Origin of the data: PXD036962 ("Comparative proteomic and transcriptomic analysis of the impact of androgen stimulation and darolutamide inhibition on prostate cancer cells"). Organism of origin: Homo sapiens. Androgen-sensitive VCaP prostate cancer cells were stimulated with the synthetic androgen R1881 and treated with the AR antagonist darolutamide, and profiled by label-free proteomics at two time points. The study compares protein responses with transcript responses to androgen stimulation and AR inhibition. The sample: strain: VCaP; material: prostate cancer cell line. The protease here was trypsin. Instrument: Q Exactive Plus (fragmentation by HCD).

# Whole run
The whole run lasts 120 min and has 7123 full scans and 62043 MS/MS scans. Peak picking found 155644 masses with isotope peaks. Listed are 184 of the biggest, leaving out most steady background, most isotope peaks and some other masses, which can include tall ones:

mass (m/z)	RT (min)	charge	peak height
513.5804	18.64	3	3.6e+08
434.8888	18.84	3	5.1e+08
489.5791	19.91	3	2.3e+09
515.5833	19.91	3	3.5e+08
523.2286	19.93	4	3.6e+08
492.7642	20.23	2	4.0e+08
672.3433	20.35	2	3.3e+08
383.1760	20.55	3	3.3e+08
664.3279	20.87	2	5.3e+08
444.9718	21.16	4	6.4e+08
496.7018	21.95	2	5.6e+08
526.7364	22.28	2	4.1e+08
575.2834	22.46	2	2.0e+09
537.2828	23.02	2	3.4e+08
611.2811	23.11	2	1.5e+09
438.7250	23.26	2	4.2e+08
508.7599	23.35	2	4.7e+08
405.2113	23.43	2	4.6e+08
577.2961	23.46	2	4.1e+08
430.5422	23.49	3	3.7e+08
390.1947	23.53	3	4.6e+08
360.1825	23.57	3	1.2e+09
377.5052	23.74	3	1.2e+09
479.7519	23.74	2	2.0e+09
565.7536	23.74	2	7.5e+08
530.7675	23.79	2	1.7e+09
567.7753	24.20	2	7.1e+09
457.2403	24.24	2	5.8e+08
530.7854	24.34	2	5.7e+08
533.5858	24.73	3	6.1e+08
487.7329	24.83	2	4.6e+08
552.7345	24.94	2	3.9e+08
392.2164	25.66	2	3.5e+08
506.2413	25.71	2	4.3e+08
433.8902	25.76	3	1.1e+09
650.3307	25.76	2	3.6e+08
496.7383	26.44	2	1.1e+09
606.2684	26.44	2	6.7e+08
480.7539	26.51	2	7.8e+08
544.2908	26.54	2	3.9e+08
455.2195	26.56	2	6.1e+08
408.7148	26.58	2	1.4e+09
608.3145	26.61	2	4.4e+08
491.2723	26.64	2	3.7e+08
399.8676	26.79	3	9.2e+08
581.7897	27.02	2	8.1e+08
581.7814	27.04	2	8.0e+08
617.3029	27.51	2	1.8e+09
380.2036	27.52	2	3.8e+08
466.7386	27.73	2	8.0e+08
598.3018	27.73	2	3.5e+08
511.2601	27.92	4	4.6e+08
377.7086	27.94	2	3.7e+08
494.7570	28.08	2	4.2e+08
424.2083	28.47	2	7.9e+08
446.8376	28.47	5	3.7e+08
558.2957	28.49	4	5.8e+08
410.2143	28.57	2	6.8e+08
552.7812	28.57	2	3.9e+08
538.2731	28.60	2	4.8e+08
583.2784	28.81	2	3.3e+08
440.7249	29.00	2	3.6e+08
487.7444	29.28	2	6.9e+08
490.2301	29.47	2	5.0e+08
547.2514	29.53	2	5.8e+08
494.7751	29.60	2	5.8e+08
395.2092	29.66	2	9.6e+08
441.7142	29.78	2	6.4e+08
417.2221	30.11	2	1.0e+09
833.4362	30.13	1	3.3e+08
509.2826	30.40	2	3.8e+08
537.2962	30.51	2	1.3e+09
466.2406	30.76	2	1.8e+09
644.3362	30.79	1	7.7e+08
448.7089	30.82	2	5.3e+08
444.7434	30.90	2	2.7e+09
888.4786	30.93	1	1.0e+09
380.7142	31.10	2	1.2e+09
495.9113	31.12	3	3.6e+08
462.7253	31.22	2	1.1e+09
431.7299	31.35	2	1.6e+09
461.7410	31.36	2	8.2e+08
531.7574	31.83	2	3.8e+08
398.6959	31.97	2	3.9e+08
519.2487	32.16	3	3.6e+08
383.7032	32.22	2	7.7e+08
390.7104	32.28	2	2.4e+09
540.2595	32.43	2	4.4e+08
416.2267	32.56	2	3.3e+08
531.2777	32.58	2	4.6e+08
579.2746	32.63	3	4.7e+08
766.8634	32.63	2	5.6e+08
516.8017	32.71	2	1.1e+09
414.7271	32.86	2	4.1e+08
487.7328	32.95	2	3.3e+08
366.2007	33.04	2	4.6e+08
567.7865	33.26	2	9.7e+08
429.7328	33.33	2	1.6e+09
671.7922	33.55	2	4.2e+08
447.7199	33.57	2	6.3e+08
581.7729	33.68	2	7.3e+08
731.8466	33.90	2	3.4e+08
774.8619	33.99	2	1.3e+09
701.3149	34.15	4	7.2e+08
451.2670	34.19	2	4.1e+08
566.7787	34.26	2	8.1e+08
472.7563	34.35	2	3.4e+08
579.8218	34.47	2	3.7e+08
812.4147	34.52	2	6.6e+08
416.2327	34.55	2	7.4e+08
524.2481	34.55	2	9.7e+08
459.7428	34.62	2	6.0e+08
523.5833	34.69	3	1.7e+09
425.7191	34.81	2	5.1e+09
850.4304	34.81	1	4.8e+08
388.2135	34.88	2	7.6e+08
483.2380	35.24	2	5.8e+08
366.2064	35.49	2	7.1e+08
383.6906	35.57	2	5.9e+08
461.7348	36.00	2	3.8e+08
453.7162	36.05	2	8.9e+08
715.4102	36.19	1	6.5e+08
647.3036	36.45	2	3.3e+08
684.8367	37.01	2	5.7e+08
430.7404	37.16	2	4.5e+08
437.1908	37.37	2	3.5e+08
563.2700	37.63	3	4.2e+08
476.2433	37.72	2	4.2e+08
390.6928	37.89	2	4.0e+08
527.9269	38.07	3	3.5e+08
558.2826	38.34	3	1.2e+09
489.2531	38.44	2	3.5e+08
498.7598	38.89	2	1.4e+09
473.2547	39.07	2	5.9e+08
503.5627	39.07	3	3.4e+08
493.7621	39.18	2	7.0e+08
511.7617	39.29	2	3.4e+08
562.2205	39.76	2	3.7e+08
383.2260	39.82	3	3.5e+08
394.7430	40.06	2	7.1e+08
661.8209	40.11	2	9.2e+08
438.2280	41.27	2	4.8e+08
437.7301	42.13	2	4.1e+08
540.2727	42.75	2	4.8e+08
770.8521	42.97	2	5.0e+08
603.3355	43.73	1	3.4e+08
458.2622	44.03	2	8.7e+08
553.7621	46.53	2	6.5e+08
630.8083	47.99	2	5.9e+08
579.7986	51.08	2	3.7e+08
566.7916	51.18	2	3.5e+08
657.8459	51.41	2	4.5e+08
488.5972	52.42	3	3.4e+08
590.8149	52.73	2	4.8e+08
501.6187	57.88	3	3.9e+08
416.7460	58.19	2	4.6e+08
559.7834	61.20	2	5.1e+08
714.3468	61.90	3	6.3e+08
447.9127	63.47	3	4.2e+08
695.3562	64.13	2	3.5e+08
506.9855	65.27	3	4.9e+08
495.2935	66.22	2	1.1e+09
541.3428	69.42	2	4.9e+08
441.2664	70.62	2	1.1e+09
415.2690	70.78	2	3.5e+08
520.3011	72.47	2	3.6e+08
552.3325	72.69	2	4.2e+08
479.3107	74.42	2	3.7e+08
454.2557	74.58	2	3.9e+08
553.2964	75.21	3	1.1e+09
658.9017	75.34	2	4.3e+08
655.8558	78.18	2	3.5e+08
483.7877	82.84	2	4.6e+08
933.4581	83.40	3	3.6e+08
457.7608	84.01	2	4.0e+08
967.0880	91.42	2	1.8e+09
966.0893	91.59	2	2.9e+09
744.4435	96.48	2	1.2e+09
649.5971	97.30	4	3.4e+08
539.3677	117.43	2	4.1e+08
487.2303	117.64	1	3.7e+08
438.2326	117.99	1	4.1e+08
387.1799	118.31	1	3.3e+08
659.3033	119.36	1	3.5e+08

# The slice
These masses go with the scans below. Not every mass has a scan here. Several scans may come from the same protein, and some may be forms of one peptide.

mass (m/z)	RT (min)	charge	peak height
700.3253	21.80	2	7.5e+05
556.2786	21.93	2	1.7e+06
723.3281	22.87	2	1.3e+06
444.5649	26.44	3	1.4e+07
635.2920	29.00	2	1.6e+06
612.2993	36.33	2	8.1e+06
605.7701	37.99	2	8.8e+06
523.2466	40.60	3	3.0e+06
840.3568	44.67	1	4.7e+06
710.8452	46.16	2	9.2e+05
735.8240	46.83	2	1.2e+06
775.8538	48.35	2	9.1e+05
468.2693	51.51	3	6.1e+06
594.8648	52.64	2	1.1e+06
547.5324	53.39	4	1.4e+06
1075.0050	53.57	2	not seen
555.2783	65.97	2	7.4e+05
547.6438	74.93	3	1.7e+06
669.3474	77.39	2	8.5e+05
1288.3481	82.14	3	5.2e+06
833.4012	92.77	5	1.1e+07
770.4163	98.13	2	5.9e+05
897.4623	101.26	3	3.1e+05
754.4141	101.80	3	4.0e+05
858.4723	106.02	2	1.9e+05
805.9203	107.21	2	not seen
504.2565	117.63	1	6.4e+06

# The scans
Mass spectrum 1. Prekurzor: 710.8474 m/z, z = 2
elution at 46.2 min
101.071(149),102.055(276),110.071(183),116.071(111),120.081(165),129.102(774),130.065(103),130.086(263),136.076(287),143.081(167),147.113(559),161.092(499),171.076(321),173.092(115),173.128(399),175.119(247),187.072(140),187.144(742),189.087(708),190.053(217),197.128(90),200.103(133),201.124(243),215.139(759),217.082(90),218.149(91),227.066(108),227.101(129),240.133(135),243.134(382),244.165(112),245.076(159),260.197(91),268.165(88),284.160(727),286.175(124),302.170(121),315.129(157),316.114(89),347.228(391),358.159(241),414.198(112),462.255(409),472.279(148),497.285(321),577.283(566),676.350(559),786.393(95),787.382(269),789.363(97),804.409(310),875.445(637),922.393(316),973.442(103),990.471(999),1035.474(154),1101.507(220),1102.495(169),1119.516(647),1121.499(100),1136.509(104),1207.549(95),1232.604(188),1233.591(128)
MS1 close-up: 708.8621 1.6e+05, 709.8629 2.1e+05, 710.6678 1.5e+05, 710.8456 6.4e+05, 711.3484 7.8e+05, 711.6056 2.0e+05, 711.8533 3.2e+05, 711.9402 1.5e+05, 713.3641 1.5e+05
Peaks accounted for: 147.113 is y1, 260.197 is y2, 347.228 is y3, 462.255 is y4, 577.283 is y5, 676.350 is y6, 804.409 is y7, 875.445 is y8, 990.471 is y9, 1119.516 is y10, 1232.604 is y11, 189.087 is b2, 302.170 is b3, 129.102 is y1-H2O, 130.086 is y1-NH3, 786.393 is y7-H2O, 787.382 is y7-NH3, 973.442 is y9-NH3, 1101.507 is y10-H2O, 1102.495 is y10-NH3, 171.076 is b2-H2O, 284.160 is b3-H2O, 161.092 is a2, 173.128 is int. SL-CO, 187.072 is int. DA, 200.103 is int. AQ, 201.124 is int. SL, 215.139 is int. LE-CO, 217.082 is int. ED-CO, 227.066 is int. ED-H2O, 243.134 is int. LE, 245.076 is int. ED, 315.129 is int. DAQ, 316.114 is int. EDA, 358.159 is int. LED, 414.198 is int. DAQV, 101.071 is imm Q, 102.055 is imm E
Top hit: TSLEDAQVDDSIK
Match probability: 99%
Protein: Zinc finger protein 106 (ZNF106, Q9H2Y7)

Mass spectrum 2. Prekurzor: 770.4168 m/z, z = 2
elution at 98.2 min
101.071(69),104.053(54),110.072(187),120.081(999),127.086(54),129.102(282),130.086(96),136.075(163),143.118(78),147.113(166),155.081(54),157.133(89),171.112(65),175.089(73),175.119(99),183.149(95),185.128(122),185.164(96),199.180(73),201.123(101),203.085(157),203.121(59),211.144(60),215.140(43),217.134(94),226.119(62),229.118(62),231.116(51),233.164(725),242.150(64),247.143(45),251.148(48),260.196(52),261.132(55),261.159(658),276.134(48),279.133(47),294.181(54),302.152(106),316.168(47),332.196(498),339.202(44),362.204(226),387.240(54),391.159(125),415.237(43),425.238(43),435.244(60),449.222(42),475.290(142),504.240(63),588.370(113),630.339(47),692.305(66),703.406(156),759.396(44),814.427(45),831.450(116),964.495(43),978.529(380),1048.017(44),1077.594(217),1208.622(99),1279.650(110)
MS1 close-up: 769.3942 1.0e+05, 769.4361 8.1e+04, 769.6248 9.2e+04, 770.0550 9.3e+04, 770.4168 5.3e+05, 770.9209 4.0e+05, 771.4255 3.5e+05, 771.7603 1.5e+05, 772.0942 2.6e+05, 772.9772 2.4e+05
Peaks accounted for: 147.113 is y1, 362.204 is y3, 475.290 is y4, 588.370 is y5, 703.406 is y6, 831.450 is y7, 978.529 is y8, 1077.594 is y9, 1208.622 is y10, 261.159 is b2, 332.196 is b3, 1279.650 is b11, 129.102 is y1-H2O, 130.086 is y1-NH3, 814.427 is y7-NH3, 233.164 is a2, 157.133 is int. LA-CO, 175.089 is int. AM-CO, 185.128 is int. LA, 201.123 is int. DL-CO, 203.085 is int. AM, 203.121 is int. MV-CO, 215.140 is int. LT, 229.118 is int. DL, 231.116 is int. MV, 247.143 is int. VF, 276.134 is int. FQ, 302.152 is int. AMV, 316.168 is int. LAM, 391.159 is int. FQD, 415.237 is int. LAMV, 449.222 is int. AMVF, 101.071 is imm Q, 104.053 is imm M, 120.081 is imm F
Top hit: FLAMVFQDLLTNK
Match probability: 99%
Protein: Integrator complex subunit 1 (INTS1, Q8N201)

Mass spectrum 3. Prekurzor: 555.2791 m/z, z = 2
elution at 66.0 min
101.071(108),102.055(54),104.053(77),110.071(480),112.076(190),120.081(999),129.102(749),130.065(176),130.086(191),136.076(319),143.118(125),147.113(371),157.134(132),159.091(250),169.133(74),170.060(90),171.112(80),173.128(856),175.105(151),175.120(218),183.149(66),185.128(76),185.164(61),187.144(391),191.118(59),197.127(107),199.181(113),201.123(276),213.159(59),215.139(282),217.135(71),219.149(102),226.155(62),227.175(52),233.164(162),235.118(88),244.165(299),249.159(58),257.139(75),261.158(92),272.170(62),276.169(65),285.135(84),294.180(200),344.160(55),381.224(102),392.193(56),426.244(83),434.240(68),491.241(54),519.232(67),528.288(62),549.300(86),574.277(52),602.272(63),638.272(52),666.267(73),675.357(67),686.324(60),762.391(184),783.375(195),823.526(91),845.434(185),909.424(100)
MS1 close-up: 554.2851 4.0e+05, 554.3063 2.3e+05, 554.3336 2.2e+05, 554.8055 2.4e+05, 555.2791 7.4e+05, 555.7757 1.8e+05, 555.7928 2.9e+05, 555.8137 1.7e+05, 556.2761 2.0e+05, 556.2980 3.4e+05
Peaks accounted for: 147.113 is y1, 244.165 is y2, 381.224 is y3, 528.288 is y4, 675.357 is y5, 762.391 is y6, 909.424 is y7, 201.123 is b2, 129.102 is y1-H2O, 130.086 is y1-NH3, 226.155 is y2-H2O, 845.434 is y7-CH4SO, 173.128 is a2, 519.232 is int. SFFH, 104.053 is imm M, 110.071 is imm H, 120.081 is imm F
Top hit: SIM[Oxidation]SFFHPK
Match probability: 99%
Protein: DNA ligase 1 (LIG1, P18858)

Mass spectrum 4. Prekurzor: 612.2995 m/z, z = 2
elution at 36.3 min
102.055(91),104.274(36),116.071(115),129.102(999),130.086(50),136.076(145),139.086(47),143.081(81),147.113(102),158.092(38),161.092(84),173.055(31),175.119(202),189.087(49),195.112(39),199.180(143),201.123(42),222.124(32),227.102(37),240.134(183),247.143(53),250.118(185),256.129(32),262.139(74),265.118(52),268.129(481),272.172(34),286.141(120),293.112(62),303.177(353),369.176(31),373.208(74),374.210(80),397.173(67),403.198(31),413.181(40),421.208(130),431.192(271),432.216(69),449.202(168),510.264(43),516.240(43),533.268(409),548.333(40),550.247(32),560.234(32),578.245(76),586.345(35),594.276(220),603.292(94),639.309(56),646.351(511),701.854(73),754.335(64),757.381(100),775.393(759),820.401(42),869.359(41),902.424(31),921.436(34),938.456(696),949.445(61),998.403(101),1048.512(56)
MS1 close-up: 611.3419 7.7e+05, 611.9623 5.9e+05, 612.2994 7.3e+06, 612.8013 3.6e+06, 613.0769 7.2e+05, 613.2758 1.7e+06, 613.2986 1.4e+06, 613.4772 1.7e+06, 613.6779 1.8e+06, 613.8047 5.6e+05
Peaks accounted for: 175.119 is y1, 303.177 is y2, 432.216 is y3, 533.268 is y4, 646.351 is y5, 775.393 is y6, 938.456 is y7, 286.141 is b2, 449.202 is b3, 578.245 is b4, 158.092 is y1-NH3, 516.240 is y4-NH3, 757.381 is y6-H2O, 268.129 is b2-H2O, 431.192 is b3-H2O, 560.234 is b4-H2O, 421.208 is a3, 550.247 is a4, 603.292 is precursor-H2O++, 265.118 is int. YE-CO, 293.112 is int. YE, 102.055 is imm E, 136.076 is imm Y
Top hit: [Formyl]-EKYEITEQR
Match probability: 70%
Other candidates: EK[Formyl]YEITEQR 20%
Protein: Large ribosomal subunit protein eL6 (RPL6, Q02878)

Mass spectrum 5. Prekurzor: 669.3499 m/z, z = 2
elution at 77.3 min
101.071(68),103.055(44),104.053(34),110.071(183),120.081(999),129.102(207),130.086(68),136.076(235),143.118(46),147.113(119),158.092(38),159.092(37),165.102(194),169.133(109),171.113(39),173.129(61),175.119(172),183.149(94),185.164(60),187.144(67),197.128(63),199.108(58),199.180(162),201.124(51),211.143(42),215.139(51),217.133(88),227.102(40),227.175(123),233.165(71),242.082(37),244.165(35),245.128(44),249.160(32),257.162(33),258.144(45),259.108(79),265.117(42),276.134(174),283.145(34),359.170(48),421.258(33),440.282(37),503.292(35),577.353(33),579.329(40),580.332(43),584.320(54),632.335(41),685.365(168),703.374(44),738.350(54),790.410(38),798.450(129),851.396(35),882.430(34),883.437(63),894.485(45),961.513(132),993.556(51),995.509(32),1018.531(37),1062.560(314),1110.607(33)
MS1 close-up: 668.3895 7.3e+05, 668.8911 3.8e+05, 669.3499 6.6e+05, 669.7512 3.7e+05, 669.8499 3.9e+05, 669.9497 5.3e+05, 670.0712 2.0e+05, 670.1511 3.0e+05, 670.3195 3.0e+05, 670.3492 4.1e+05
Peaks accounted for: 175.119 is y1, 421.258 is y3, 584.320 is y4, 685.365 is y5, 798.450 is y6, 961.513 is y7, 1062.560 is y8, 276.134 is b2, 158.092 is y1-NH3, 257.162 is y2-NH3, 259.108 is b2-NH3, 359.170 is b3-H2O, 187.144 is int. IT-CO, 197.128 is int. IT-H2O, 215.139 is int. IT, 265.117 is int. TY, 101.071 is imm Q, 120.081 is imm F, 136.076 is imm Y
Top hit: FQTYITYFVR
Match probability: 99%
Protein: Cytochrome c oxidase assembly protein COX18, mitochondrial (COX18, Q8N8Q8)

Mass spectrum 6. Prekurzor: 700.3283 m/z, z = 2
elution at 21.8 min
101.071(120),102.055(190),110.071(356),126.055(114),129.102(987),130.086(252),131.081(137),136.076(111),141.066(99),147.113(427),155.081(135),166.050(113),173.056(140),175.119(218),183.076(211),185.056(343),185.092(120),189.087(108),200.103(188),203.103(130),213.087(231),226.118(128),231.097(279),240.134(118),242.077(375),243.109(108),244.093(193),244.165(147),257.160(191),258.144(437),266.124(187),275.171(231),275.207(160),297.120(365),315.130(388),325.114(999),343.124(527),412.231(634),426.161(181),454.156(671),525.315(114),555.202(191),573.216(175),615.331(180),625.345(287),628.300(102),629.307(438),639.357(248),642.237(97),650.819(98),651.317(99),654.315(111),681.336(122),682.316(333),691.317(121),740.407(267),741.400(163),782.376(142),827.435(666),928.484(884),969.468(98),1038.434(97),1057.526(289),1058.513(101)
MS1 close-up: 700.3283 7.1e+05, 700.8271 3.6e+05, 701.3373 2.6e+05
Peaks accounted for: 147.113 is y1, 275.171 is y2, 412.231 is y3, 525.315 is y4, 639.357 is y5, 740.407 is y6, 827.435 is y7, 928.484 is y8, 1057.526 is y9, 185.056 is b2, 242.077 is b3, 343.124 is b4, 573.216 is b6, 129.102 is y1-H2O, 130.086 is y1-NH3, 257.160 is y2-H2O, 258.144 is y2-NH3, 325.114 is b4-H2O, 454.156 is b5-H2O, 555.202 is b6-H2O, 642.237 is b7-H2O, 315.130 is a4, 691.317 is precursor-H2O++, 189.087 is int. TS, 203.103 is int. TE-CO, 213.087 is int. TE-H2O, 231.097 is int. TE, 266.124 is int. HQ, 101.071 is imm Q, 102.055 is imm E, 110.071 is imm H
Top hit: SD[Dehydrated]GTETSTNLHQK
Match probability: 55%
Other candidates: S[Dehydrated]DGTETSTNLHQK 35%
Protein: Prolyl endopeptidase (PREP, P48147)

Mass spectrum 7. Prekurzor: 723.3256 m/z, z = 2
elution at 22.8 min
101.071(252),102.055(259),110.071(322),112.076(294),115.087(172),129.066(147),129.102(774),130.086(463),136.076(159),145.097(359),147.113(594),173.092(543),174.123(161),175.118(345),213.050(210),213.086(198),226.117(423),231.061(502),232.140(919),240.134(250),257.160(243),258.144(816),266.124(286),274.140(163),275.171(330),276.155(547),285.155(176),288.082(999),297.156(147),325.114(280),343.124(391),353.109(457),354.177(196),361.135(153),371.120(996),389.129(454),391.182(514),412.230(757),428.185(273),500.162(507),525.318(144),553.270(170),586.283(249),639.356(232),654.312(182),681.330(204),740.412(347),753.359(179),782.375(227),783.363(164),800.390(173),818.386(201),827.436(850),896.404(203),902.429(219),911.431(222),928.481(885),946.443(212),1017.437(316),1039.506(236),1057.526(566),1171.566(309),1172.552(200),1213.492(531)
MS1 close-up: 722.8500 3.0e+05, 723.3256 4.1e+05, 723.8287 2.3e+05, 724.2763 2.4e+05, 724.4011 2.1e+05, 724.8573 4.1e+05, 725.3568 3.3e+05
Peaks accounted for: 147.113 is y1, 275.171 is y2, 412.230 is y3, 525.318 is y4, 639.356 is y5, 827.436 is y7, 928.481 is y8, 1057.526 is y9, 231.061 is b2, 288.082 is b3, 389.129 is b4, 129.102 is y1-H2O, 130.086 is y1-NH3, 257.160 is y2-H2O, 258.144 is y2-NH3, 1039.506 is y9-H2O, 213.050 is b2-H2O, 371.120 is b4-H2O, 500.162 is b5-H2O, 361.135 is a4, 266.124 is int. HQ, 101.071 is imm Q, 102.055 is imm E, 110.071 is imm H
Top hit: [Formyl]-SDGTETSTNLHQK
Match probability: 90%
Protein: Prolyl endopeptidase (PREP, P48147)

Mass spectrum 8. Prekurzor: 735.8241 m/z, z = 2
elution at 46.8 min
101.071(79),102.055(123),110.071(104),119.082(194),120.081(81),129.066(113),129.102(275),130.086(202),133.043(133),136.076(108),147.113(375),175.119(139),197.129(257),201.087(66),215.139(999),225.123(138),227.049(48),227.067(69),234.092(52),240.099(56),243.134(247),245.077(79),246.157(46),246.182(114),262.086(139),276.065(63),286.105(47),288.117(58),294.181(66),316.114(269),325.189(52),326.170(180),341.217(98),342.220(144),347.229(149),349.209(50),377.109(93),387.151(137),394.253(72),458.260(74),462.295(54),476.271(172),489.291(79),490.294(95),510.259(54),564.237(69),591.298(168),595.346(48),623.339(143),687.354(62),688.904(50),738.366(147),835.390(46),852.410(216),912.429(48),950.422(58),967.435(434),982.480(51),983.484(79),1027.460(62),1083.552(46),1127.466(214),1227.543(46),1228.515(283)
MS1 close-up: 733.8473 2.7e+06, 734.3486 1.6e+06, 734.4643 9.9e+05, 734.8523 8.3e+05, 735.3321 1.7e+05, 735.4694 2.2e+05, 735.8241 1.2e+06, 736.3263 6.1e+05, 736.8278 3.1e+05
Peaks accounted for: 147.113 is y1, 246.182 is y2, 347.229 is y3, 476.271 is y4, 591.298 is y5, 738.366 is y6, 852.410 is y7, 967.435 is y8, 1127.466 is y9, 564.237 is y9++, 1228.515 is y10, 243.134 is b2, 129.102 is y1-H2O, 130.086 is y1-NH3, 458.260 is y4-H2O, 835.390 is y7-NH3, 225.123 is b2-H2O, 326.170 is b3-H2O, 102.055 is a1, 215.139 is a2, 227.067 is int. DE-H2O, 234.092 is int. TC[Carbamidomethyl]-CO, 245.077 is int. DE, 262.086 is int. TC[Carbamidomethyl], 276.065 is int. C[Carbamidomethyl]D, 120.081 is imm F, 133.043 is imm C(cam)
Top hit: EITC[Carbamidomethyl]DNFDETVK
Match probability: 99%
Protein: Structural maintenance of chromosomes flexible hinge domain-containing protein 1 (SMCHD1, A6NHR9)

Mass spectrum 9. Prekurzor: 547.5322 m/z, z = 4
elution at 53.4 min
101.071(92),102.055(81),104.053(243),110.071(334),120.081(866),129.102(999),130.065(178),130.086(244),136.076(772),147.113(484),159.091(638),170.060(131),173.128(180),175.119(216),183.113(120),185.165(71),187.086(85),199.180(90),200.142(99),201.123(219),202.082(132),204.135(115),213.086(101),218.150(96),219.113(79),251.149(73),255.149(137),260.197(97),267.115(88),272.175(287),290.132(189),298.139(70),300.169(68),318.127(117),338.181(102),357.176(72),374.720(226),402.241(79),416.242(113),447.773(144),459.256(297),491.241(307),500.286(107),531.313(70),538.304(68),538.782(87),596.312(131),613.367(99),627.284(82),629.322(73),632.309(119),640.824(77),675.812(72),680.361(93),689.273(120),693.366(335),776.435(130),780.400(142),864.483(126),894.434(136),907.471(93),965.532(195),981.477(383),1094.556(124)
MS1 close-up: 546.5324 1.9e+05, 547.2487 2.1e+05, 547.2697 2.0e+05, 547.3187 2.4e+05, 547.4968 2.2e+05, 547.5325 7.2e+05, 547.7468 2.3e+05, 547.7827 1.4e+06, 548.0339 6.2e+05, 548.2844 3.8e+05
Peaks accounted for: 147.113 is y1, 218.150 is y2, 459.256 is y5, 596.312 is y6, 693.366 is y7, 780.400 is y8, 894.434 is y9, 981.477 is y10, 491.241 is y10++, 1094.556 is y11, 640.824 is y12++, 129.102 is b2++, 500.286 is b4, 613.367 is b5, 776.435 is b6, 907.471 is b7, 130.086 is y1-NH3, 201.123 is y2-NH3, 338.181 is y7-H2O++, 538.782 is y11-H2O++, 632.309 is y12-NH3++, 202.082 is int. SN, 272.175 is int. WL-CO, 290.132 is int. MW-CO, 300.169 is int. WL, 318.127 is int. MW, 357.176 is int. QDL, 101.071 is imm Q, 104.053 is imm M, 110.071 is imm H, 136.076 is imm Y, 159.091 is imm W
Top hit: KKQDLYMWLSNSPHGPSAK
Match probability: 99%
Protein: Ribosome biogenesis protein BRX1 homolog (BRIX1, Q8TDN6)

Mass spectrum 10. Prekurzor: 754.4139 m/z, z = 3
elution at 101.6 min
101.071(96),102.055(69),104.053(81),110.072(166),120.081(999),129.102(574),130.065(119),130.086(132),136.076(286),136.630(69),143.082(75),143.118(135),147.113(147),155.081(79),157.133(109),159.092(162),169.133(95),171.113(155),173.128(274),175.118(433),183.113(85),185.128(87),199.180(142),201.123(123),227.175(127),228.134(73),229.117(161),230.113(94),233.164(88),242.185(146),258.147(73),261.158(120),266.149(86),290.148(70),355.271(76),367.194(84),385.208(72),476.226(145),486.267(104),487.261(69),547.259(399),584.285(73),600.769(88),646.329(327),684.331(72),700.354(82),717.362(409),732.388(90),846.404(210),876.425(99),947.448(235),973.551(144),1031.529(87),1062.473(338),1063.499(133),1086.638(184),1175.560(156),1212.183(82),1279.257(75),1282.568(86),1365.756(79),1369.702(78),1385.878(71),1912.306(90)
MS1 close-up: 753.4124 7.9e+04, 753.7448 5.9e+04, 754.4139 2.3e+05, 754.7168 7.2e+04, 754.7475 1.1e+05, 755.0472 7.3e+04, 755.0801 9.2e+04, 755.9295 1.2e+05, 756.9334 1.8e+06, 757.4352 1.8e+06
Peaks accounted for: 175.118 is y1, 290.148 is y2, 476.226 is y3, 547.259 is y4, 646.329 is y5, 717.362 is y6, 846.404 is y7, 947.448 is y8, 1062.473 is y9, 1175.560 is y10, 242.185 is b2, 355.271 is b3, 973.551 is b9, 1086.638 is b10, 169.133 is b3-H2O++, 143.118 is int. AV-CO, 171.113 is int. AV, 173.128 is int. VT-CO, 183.113 is int. VT-H2O, 199.180 is int. IL-CO, 201.123 is int. VT, 227.175 is int. IL, 229.117 is int. LD, 233.164 is int. FI-CO, 261.158 is int. FI, 385.208 is int. PSVT, 102.055 is imm E, 120.081 is imm F, 159.092 is imm W
Top hit: IKLPSVTSFILDTEAVAWDR
Match probability: 99%
Protein: DNA ligase 1 (LIG1, P18858)

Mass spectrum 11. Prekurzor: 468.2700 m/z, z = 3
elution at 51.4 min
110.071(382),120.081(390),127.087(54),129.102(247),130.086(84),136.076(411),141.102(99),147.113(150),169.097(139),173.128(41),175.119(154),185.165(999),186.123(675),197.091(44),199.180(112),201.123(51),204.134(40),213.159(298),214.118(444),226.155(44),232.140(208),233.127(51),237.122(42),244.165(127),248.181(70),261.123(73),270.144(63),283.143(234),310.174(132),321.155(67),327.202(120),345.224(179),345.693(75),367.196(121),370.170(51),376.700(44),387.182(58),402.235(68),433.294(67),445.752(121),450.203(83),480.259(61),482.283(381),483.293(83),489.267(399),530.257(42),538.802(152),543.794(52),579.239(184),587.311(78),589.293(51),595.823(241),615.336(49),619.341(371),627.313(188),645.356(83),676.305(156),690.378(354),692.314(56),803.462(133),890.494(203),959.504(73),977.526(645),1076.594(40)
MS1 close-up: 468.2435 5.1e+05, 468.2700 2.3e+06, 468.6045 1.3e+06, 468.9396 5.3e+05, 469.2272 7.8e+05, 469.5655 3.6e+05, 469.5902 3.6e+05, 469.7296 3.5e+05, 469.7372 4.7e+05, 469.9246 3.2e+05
Peaks accounted for: 175.119 is y1, 232.140 is y2, 345.224 is y3, 482.283 is y4, 619.341 is y5, 310.174 is y5++, 690.378 is y6, 345.693 is y6++, 803.462 is y7, 402.235 is y7++, 890.494 is y8, 445.752 is y8++, 977.526 is y9, 489.267 is y9++, 1076.594 is y10, 538.802 is y10++, 595.823 is y11++, 645.356 is y12++, 213.159 is b2, 327.202 is b3, 480.259 is y9-H2O++, 587.311 is y11-NH3++, 185.165 is a2, 173.128 is int. SL-CO, 186.123 is int. VN-CO, 201.123 is int. SL, 214.118 is int. VN, 110.071 is imm H
Top hit: IVNVSSLAHHLGR
Match probability: 99%
Protein: Retinol dehydrogenase 11 (RDH11, Q8TC12)

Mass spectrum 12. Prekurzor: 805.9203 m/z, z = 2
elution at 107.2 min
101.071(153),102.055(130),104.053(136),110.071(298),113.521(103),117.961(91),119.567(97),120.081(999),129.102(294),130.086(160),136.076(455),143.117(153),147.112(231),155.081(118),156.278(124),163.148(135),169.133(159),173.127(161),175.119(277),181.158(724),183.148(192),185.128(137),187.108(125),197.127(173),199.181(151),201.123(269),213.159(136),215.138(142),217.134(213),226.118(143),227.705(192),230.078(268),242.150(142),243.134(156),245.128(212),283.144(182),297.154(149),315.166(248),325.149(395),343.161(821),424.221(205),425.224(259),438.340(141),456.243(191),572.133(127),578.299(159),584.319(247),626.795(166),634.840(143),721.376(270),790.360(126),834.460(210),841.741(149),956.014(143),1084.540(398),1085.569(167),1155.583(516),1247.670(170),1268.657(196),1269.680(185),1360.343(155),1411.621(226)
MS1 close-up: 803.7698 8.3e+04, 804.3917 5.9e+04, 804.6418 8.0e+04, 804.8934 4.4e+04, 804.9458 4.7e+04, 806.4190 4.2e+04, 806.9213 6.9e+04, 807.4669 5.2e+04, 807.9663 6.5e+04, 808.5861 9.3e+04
Peaks accounted for: 175.119 is y1, 584.319 is y4, 721.376 is y5, 834.460 is y6, 1155.583 is y9, 578.299 is y9++, 634.840 is y10++, 230.078 is b2, 343.161 is b3, 456.243 is b4, 325.149 is b3-H2O, 315.166 is a3, 173.127 is int. SL-CO, 185.128 is int. LA, 201.123 is int. SL, 110.071 is imm H, 120.081 is imm F, 136.076 is imm Y
Top hit: [Formyl]-NSLLASYIHYVFR
Match probability: 80%
Other candidates: NS[Formyl]LLASYIHYVFR 5%
Protein: Dedicator of cytokinesis protein 7 (DOCK7, Q96N67)

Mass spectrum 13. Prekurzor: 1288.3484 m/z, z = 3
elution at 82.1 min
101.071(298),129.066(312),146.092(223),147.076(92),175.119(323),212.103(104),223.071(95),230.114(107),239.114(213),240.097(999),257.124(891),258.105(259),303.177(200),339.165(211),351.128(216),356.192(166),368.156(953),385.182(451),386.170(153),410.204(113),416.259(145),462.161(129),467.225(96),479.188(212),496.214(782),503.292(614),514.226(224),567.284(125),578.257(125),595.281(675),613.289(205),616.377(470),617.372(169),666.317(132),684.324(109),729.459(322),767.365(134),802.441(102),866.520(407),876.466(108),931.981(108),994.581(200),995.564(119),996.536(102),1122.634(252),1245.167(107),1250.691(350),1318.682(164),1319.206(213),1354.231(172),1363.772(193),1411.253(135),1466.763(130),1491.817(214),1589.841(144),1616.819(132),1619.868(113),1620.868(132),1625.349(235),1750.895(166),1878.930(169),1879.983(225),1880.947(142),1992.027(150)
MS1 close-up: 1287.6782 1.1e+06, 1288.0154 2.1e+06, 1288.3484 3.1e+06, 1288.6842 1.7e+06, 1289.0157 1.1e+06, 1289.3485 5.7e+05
Peaks accounted for: no assignments
Top hit: no reliable match

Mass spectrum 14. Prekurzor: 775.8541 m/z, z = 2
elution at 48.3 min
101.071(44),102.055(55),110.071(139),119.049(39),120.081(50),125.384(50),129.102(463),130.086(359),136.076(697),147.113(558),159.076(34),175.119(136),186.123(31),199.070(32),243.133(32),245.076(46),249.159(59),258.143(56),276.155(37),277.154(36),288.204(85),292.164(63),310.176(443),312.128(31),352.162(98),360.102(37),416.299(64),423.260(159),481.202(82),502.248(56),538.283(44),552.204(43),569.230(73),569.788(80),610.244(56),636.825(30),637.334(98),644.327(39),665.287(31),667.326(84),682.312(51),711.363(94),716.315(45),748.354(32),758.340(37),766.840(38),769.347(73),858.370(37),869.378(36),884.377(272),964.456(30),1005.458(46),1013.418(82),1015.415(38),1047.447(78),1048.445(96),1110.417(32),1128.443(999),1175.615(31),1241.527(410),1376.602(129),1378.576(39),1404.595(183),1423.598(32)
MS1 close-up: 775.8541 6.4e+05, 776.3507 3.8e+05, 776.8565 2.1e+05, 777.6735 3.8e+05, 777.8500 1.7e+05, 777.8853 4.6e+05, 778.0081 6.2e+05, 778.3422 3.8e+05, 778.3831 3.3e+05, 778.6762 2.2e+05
Peaks accounted for: 147.113 is y1, 310.176 is y2, 423.260 is y3, 538.283 is y4, 667.326 is y5, 869.378 is y7, 569.788 is y9++, 569.230 is b5, 682.312 is b6, 769.347 is b7, 884.377 is b8, 1013.418 is b9, 1128.443 is b10, 1241.527 is b11, 1404.595 is b12, 129.102 is y1-H2O, 130.086 is y1-NH3, 292.164 is y2-H2O, 964.456 is y8-H2O, 552.204 is b5-NH3, 665.287 is b6-NH3, 1110.417 is b10-H2O, 1376.602 is a12, 766.840 is precursor-H2O++, 245.076 is int. DE, 249.159 is int. LY-CO, 277.154 is int. LY, 360.102 is int. DED, 101.071 is imm Q, 102.055 is imm E, 136.076 is imm Y
Top hit: [Gln->pyro-Glu]-QEGDRLSDEDLYK
Match probability: 99%
Protein: Dedicator of cytokinesis protein 7 (DOCK7, Q96N67)

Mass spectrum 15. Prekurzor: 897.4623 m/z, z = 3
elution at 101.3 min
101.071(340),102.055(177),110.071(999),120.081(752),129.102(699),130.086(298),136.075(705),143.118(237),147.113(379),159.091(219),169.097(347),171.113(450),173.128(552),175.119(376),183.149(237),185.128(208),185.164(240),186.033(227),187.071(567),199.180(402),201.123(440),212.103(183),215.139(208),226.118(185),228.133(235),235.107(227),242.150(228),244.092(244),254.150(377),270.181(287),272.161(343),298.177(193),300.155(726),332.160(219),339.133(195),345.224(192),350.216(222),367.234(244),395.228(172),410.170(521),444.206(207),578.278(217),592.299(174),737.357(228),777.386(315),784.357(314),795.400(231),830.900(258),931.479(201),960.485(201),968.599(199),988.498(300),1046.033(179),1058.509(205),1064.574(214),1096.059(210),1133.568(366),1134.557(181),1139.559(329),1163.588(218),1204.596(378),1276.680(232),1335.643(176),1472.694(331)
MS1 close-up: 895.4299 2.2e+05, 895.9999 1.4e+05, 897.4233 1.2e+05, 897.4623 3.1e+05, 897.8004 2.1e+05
Peaks accounted for: no assignments
Top hit: no confident match

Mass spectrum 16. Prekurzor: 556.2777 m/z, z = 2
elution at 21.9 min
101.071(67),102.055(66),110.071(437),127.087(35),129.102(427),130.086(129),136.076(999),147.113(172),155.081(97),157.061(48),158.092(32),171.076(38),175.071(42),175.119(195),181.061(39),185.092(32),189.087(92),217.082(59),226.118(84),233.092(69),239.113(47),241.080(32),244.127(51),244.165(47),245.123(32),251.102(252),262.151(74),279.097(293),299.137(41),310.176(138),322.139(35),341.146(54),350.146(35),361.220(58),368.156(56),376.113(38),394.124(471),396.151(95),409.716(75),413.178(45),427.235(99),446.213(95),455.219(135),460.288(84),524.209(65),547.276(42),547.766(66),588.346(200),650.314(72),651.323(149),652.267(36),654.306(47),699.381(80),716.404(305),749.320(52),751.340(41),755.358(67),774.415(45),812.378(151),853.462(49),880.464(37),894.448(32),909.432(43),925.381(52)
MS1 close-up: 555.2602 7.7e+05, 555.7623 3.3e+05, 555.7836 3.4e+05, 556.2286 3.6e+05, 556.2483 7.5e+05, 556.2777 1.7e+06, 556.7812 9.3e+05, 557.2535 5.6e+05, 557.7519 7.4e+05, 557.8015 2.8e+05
Peaks accounted for: 175.119 is y1, 262.151 is y2, 361.220 is y3, 460.288 is y4, 588.346 is y5, 716.404 is y6, 853.462 is y7, 427.235 is y7++, 396.151 is b3, 524.209 is b4, 652.267 is b5, 751.340 is b6, 158.092 is y1-NH3, 245.123 is y2-NH3, 699.381 is y6-NH3, 241.080 is b2-H2O, 368.156 is a3, 547.276 is precursor-H2O++, 547.766 is precursor-NH3++, 101.071 is imm Q, 102.055 is imm E, 110.071 is imm H
Top hit: [Formyl]-ETHQQVVSR
Match probability: 55%
Other candidates: ET[Formyl]HQQVVSR 25%
Protein: Na(+)/H(+) exchange regulatory cofactor NHE-RF1 (NHERF1, O14745), if the peptide is right

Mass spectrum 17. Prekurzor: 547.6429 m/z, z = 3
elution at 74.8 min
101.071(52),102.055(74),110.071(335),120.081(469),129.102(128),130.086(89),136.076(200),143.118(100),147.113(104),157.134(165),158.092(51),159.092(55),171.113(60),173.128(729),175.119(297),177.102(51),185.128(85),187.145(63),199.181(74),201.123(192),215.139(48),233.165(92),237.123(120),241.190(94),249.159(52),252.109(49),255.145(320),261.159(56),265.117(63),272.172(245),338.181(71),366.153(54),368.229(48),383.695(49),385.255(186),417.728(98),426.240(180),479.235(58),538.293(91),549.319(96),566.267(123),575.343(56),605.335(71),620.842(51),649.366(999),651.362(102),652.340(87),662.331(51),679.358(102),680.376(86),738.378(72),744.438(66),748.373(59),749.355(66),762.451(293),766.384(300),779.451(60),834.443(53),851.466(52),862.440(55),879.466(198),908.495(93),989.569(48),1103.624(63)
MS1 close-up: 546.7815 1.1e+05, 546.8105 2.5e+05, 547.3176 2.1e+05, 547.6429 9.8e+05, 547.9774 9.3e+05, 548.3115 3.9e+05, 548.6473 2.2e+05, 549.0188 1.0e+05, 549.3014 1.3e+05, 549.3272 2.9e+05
Peaks accounted for: 175.119 is y1, 272.172 is y2, 385.255 is y3, 649.366 is y5, 762.451 is y6, 989.569 is y8, 1103.624 is y9, 620.842 is y10++, 201.123 is b2, 538.293 is b5, 652.340 is b6, 766.384 is b7, 383.695 is b7++, 879.466 is b8, 158.092 is y1-NH3, 255.145 is y2-NH3, 368.229 is y3-NH3, 744.438 is y6-H2O, 748.373 is b7-H2O, 749.355 is b7-NH3, 862.440 is b8-NH3, 173.128 is a2, 187.145 is int. LT-CO, 215.139 is int. LT, 237.123 is int. TY-CO, 252.109 is int. HN, 265.117 is int. TY, 338.181 is int. SLH, 366.153 is int. HNN, 479.235 is int. LHNN, 110.071 is imm H, 136.076 is imm Y
Top hit: SLSLHNNLLTYLPR
Match probability: 99%
Protein: Leucine-rich repeat-containing protein 58 (LRRC58, Q96CX6)

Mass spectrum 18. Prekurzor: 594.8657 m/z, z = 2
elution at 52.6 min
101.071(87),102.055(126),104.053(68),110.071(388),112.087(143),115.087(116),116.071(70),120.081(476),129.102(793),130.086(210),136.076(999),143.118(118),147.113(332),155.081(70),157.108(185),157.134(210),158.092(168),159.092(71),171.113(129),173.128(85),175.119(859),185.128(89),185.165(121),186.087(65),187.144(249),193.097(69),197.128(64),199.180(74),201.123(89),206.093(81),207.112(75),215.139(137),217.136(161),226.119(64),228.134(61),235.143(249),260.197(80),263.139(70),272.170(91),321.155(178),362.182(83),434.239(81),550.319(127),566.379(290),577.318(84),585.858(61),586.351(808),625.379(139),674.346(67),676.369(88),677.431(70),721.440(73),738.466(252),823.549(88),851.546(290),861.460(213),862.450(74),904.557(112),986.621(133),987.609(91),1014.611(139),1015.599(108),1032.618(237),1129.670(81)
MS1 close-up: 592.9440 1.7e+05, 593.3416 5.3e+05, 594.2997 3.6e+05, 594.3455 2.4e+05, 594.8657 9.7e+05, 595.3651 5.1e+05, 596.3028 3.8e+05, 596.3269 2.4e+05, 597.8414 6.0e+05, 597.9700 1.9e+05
Peaks accounted for: 175.119 is y1, 677.431 is y5, 904.557 is y7, 1032.618 is y8, 625.379 is b5, 738.466 is b6, 851.546 is b7, 1014.611 is b8, 157.108 is y1-H2O, 158.092 is y1-NH3, 321.155 is y2-NH3, 434.239 is y3-NH3, 1015.599 is y8-NH3, 721.440 is b6-NH3, 823.549 is a7, 986.621 is a8, 585.858 is precursor-H2O++, 586.351 is precursor-NH3++, 101.071 is imm Q, 112.087 is imm R-NH3, 136.076 is imm Y
Top hit: RQQVLLLYR
Match probability: 99%
Protein: LYR motif-containing protein 2 (LYRM2, Q9NU23)

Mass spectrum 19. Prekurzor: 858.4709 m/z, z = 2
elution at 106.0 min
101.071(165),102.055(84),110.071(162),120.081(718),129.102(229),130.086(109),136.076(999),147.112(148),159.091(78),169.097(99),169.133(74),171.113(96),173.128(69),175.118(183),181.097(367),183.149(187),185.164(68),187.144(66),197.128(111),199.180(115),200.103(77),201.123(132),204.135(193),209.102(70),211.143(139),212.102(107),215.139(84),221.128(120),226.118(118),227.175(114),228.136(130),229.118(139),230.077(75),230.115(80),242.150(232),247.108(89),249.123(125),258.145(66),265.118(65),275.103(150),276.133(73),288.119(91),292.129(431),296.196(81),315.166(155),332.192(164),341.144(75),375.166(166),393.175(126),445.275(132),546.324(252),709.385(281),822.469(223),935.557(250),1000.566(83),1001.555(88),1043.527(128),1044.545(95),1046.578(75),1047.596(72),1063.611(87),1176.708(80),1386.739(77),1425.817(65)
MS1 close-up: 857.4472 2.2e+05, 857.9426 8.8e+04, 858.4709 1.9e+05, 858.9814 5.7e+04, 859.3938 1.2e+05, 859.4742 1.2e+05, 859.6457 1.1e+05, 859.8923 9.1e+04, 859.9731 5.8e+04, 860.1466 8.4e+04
Peaks accounted for: 147.112 is y1, 204.135 is y2, 332.192 is y3, 445.275 is y4, 546.324 is y5, 709.385 is y6, 822.469 is y7, 935.557 is y8, 1063.611 is y9, 292.129 is b2, 393.175 is b3, 129.102 is y1-H2O, 130.086 is y1-NH3, 315.166 is y3-NH3, 1046.578 is y9-NH3, 275.103 is b2-NH3, 375.166 is b3-H2O, 187.144 is int. TL-CO, 197.128 is int. TL-H2O, 199.180 is int. LL-CO, 212.102 is int. QT-H2O, 215.139 is int. TL, 221.128 is int. TF-CO, 227.175 is int. LL, 230.115 is int. QT, 242.150 is int. LQ, 247.108 is int. YT-H2O, 249.123 is int. TF, 265.118 is int. YT, 101.071 is imm Q, 120.081 is imm F, 136.076 is imm Y
Top hit: YQTFLQLLYTLQGK
Match probability: 99%
Protein: Outer kinetochore KNL1 complex subunit ZWINT (ZWINT, O95229)

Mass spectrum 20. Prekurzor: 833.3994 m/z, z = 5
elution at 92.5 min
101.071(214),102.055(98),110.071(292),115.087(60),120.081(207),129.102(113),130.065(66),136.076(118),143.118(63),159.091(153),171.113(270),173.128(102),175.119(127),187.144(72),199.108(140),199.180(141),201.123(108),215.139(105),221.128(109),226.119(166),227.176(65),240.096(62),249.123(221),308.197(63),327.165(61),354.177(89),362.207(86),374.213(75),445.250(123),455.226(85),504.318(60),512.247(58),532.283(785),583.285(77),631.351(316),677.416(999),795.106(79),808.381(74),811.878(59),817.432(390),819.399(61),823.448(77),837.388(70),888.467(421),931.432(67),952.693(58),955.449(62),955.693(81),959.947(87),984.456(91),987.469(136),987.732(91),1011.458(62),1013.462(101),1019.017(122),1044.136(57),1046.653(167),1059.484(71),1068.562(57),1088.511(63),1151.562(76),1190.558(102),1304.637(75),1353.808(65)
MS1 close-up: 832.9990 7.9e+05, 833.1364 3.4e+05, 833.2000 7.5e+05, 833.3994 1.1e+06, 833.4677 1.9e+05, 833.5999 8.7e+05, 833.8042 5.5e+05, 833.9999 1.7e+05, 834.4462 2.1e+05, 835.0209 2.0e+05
Peaks accounted for: 175.119 is y1, 374.213 is y3, 445.250 is y4, 532.283 is y5, 631.351 is y6, 817.432 is y7, 888.467 is y8, 1151.562 is y32+++, 199.108 is b2, 327.165 is b3, 455.226 is b4, 512.247 is b5, 583.285 is b6, 1059.484 is b30+++, 1304.637 is y24-H2O++, 171.113 is a2, 173.128 is int. SL-CO, 187.144 is int. LT-CO, 199.180 is int. IL-CO, 201.123 is int. SL, 215.139 is int. LT, 226.119 is int. PQ, 227.176 is int. IL, 354.177 is int. PQQ, 101.071 is imm Q, 102.055 is imm E, 110.071 is imm H, 120.081 is imm F, 159.091 is imm W
Top hit: TPQQGAQTSLHCALTEGLEILSGNHFSDCHVAWVSAQAR
Match probability: 90%
Protein: Retinol dehydrogenase 11 (RDH11, Q8TC12)

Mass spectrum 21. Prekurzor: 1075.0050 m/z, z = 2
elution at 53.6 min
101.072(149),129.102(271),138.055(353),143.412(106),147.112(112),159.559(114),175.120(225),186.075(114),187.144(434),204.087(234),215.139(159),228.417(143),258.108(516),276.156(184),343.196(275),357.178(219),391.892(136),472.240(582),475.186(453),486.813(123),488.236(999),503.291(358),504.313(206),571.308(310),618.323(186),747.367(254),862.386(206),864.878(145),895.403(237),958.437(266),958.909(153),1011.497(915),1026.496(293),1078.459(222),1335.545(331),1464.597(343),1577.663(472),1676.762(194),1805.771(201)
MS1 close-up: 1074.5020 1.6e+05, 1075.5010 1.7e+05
Peaks accounted for: 147.112 is y1, 503.291 is y4, 618.323 is y5, 747.367 is y6, 862.386 is y7, 1078.459 is y9, 1335.545 is y11, 1464.597 is y12, 1577.663 is y13, 1676.762 is y14, 1805.771 is y15, 215.139 is b2, 343.196 is b3, 472.240 is b4, 571.308 is b5, 129.102 is y1-H2O, 958.437 is y16-H2O++, 958.909 is y16-NH3++, 187.144 is a2, 258.108 is int. QE, 357.178 is int. QEV, 101.072 is imm Q
Top hit: TIQEVLEEQSEDEDREAK as its M+1 isotope
Match probability: 99%
Protein: DNA ligase 1 (LIG1, P18858)

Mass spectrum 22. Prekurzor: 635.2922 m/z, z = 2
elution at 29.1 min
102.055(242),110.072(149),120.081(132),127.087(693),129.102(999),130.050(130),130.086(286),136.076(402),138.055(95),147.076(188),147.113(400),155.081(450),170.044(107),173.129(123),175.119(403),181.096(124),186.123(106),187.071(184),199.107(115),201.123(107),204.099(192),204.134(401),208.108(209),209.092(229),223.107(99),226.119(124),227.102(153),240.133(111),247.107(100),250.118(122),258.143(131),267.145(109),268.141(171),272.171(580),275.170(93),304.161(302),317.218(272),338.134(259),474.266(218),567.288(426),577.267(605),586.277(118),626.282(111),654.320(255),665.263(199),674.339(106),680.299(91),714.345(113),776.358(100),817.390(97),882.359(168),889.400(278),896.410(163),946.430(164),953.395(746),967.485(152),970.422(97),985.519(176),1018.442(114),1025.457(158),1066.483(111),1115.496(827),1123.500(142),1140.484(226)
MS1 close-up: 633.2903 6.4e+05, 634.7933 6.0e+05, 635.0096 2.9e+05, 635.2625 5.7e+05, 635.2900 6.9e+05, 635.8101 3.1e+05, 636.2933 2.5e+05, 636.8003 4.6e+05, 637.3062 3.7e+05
Peaks accounted for: 175.119 is y1, 304.161 is y2, 474.266 is y4, 896.410 is y8, 1025.457 is y9, 1140.484 is y10, 680.299 is b6, 226.119 is b2-H2O, 227.102 is b2-NH3, 626.282 is precursor-NH3++, 102.055 is imm E, 136.076 is imm Y
Top hit: KDEGSYDLGER as its M+1 isotope
Match probability: 90%

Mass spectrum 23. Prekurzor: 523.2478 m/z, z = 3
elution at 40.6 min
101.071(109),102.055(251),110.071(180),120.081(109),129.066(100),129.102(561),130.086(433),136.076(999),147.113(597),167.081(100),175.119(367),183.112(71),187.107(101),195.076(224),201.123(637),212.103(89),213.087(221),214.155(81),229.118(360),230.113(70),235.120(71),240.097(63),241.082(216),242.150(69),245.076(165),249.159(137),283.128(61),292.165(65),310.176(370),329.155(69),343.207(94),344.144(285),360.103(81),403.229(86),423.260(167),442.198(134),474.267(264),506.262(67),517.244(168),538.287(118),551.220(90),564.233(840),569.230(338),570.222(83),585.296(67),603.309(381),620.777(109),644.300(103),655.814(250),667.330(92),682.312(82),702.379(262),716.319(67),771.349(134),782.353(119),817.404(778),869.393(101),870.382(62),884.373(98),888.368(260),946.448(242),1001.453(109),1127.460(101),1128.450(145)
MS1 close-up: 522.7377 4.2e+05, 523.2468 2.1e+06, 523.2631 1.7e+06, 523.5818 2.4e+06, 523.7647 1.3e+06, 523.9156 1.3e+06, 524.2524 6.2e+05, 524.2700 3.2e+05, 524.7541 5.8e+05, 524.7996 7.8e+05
Compared with scan 14, this peptide measures about 17.03 Da heavier. Recurring here: scan 14's y1, y2, y3, y4, y5 and y7.
Peaks accounted for: 147.113 is y1, 310.176 is y2, 423.260 is y3, 538.287 is y4, 667.330 is y5, 782.353 is y6, 869.393 is y7, 655.814 is y11++, 129.102 is y1-H2O, 130.086 is y1-NH3, 292.165 is y2-H2O, 240.097 is b2-H2O, 241.082 is b2-NH3, 569.230 is b5-NH3, 682.312 is b6-NH3, 884.373 is b8-NH3, 442.198 is b8-H2O++, 1127.460 is b10-H2O, 1128.450 is b10-NH3, 564.233 is b10-H2O++, 620.777 is b11-H2O++, 101.071 is a1, 230.113 is a2, 517.244 is precursor-H2O+++, 183.112 is int. LS-H2O, 201.123 is int. LS, 245.076 is int. DE, 329.155 is int. GDR, 360.103 is int. DED, 102.055 is imm E, 136.076 is imm Y
Top hit: QEGDRLSDEDLYK
Match probability: 99%
Protein: Dedicator of cytokinesis protein 7 (DOCK7, Q96N67)
Probably co-isolated: VEDVEALDR [z=2] - 175.119 is y1, 229.118 is b2, 344.144 is b3, 403.229 is y3, 474.267 is y4, 603.309 is y5, 702.379 is y6, 817.404 is y7, 946.448 is y8

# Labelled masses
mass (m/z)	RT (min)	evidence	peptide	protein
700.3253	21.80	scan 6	SD[Dehydrated]GTETSTNLHQK (site uncertain)	PREP
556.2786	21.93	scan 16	[Formyl]-ETHQQVVSR (uncertain)	NHERF1, if the peptide is right
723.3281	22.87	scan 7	[Formyl]-SDGTETSTNLHQK	PREP
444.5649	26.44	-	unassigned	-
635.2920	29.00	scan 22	KDEGSYDLGER as its M+1 isotope	-
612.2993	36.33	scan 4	[Formyl]-EKYEITEQR (site uncertain)	RPL6
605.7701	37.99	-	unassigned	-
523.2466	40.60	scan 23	QEGDRLSDEDLYK	DOCK7
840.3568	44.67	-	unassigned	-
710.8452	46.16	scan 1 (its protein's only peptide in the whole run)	TSLEDAQVDDSIK	ZNF106 (rests on one peptide)
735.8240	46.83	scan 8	EITC[Carbamidomethyl]DNFDETVK	SMCHD1
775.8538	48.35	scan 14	[Gln->pyro-Glu]-QEGDRLSDEDLYK	DOCK7
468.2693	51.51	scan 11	IVNVSSLAHHLGR	RDH11
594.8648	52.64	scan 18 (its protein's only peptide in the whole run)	RQQVLLLYR	LYRM2 (rests on one peptide)
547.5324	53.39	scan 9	KKQDLYMWLSNSPHGPSAK	BRIX1
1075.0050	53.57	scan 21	TIQEVLEEQSEDEDREAK as its M+1 isotope	LIG1
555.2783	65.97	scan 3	SIM[Oxidation]SFFHPK	LIG1
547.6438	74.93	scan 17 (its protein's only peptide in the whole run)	SLSLHNNLLTYLPR	LRRC58 (rests on one peptide)
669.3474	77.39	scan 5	FQTYITYFVR	COX18
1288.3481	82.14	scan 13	unassigned	-
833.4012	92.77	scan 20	TPQQGAQTSLHCALTEGLEILSGNHFSDCHVAWVSAQAR	RDH11
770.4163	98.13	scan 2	FLAMVFQDLLTNK	INTS1
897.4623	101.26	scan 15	unassigned	-
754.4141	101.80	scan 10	IKLPSVTSFILDTEAVAWDR	LIG1
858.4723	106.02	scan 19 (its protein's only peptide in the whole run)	YQTFLQLLYTLQGK	ZWINT (rests on one peptide)
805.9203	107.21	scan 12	[Formyl]-NSLLASYIHYVFR (site uncertain)	DOCK7
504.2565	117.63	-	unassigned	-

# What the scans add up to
- Scans 3, 10 and 21: 3 peptides of DNA ligase 1 (LIG1, P18858). These scans cover residues 4-12, 132-149 and 608-627 of its 919 residues.
- Scans 11 and 20: 2 peptides of Retinol dehydrogenase 11 (RDH11, Q8TC12). These scans cover residues 172-184 and 259-297 of its 318 residues.
- Scans 12, 14 and 23: 2 peptides of Dedicator of cytokinesis protein 7 (DOCK7, Q96N67). These scans cover residues 475-487 and 842-854 of its 2140 residues.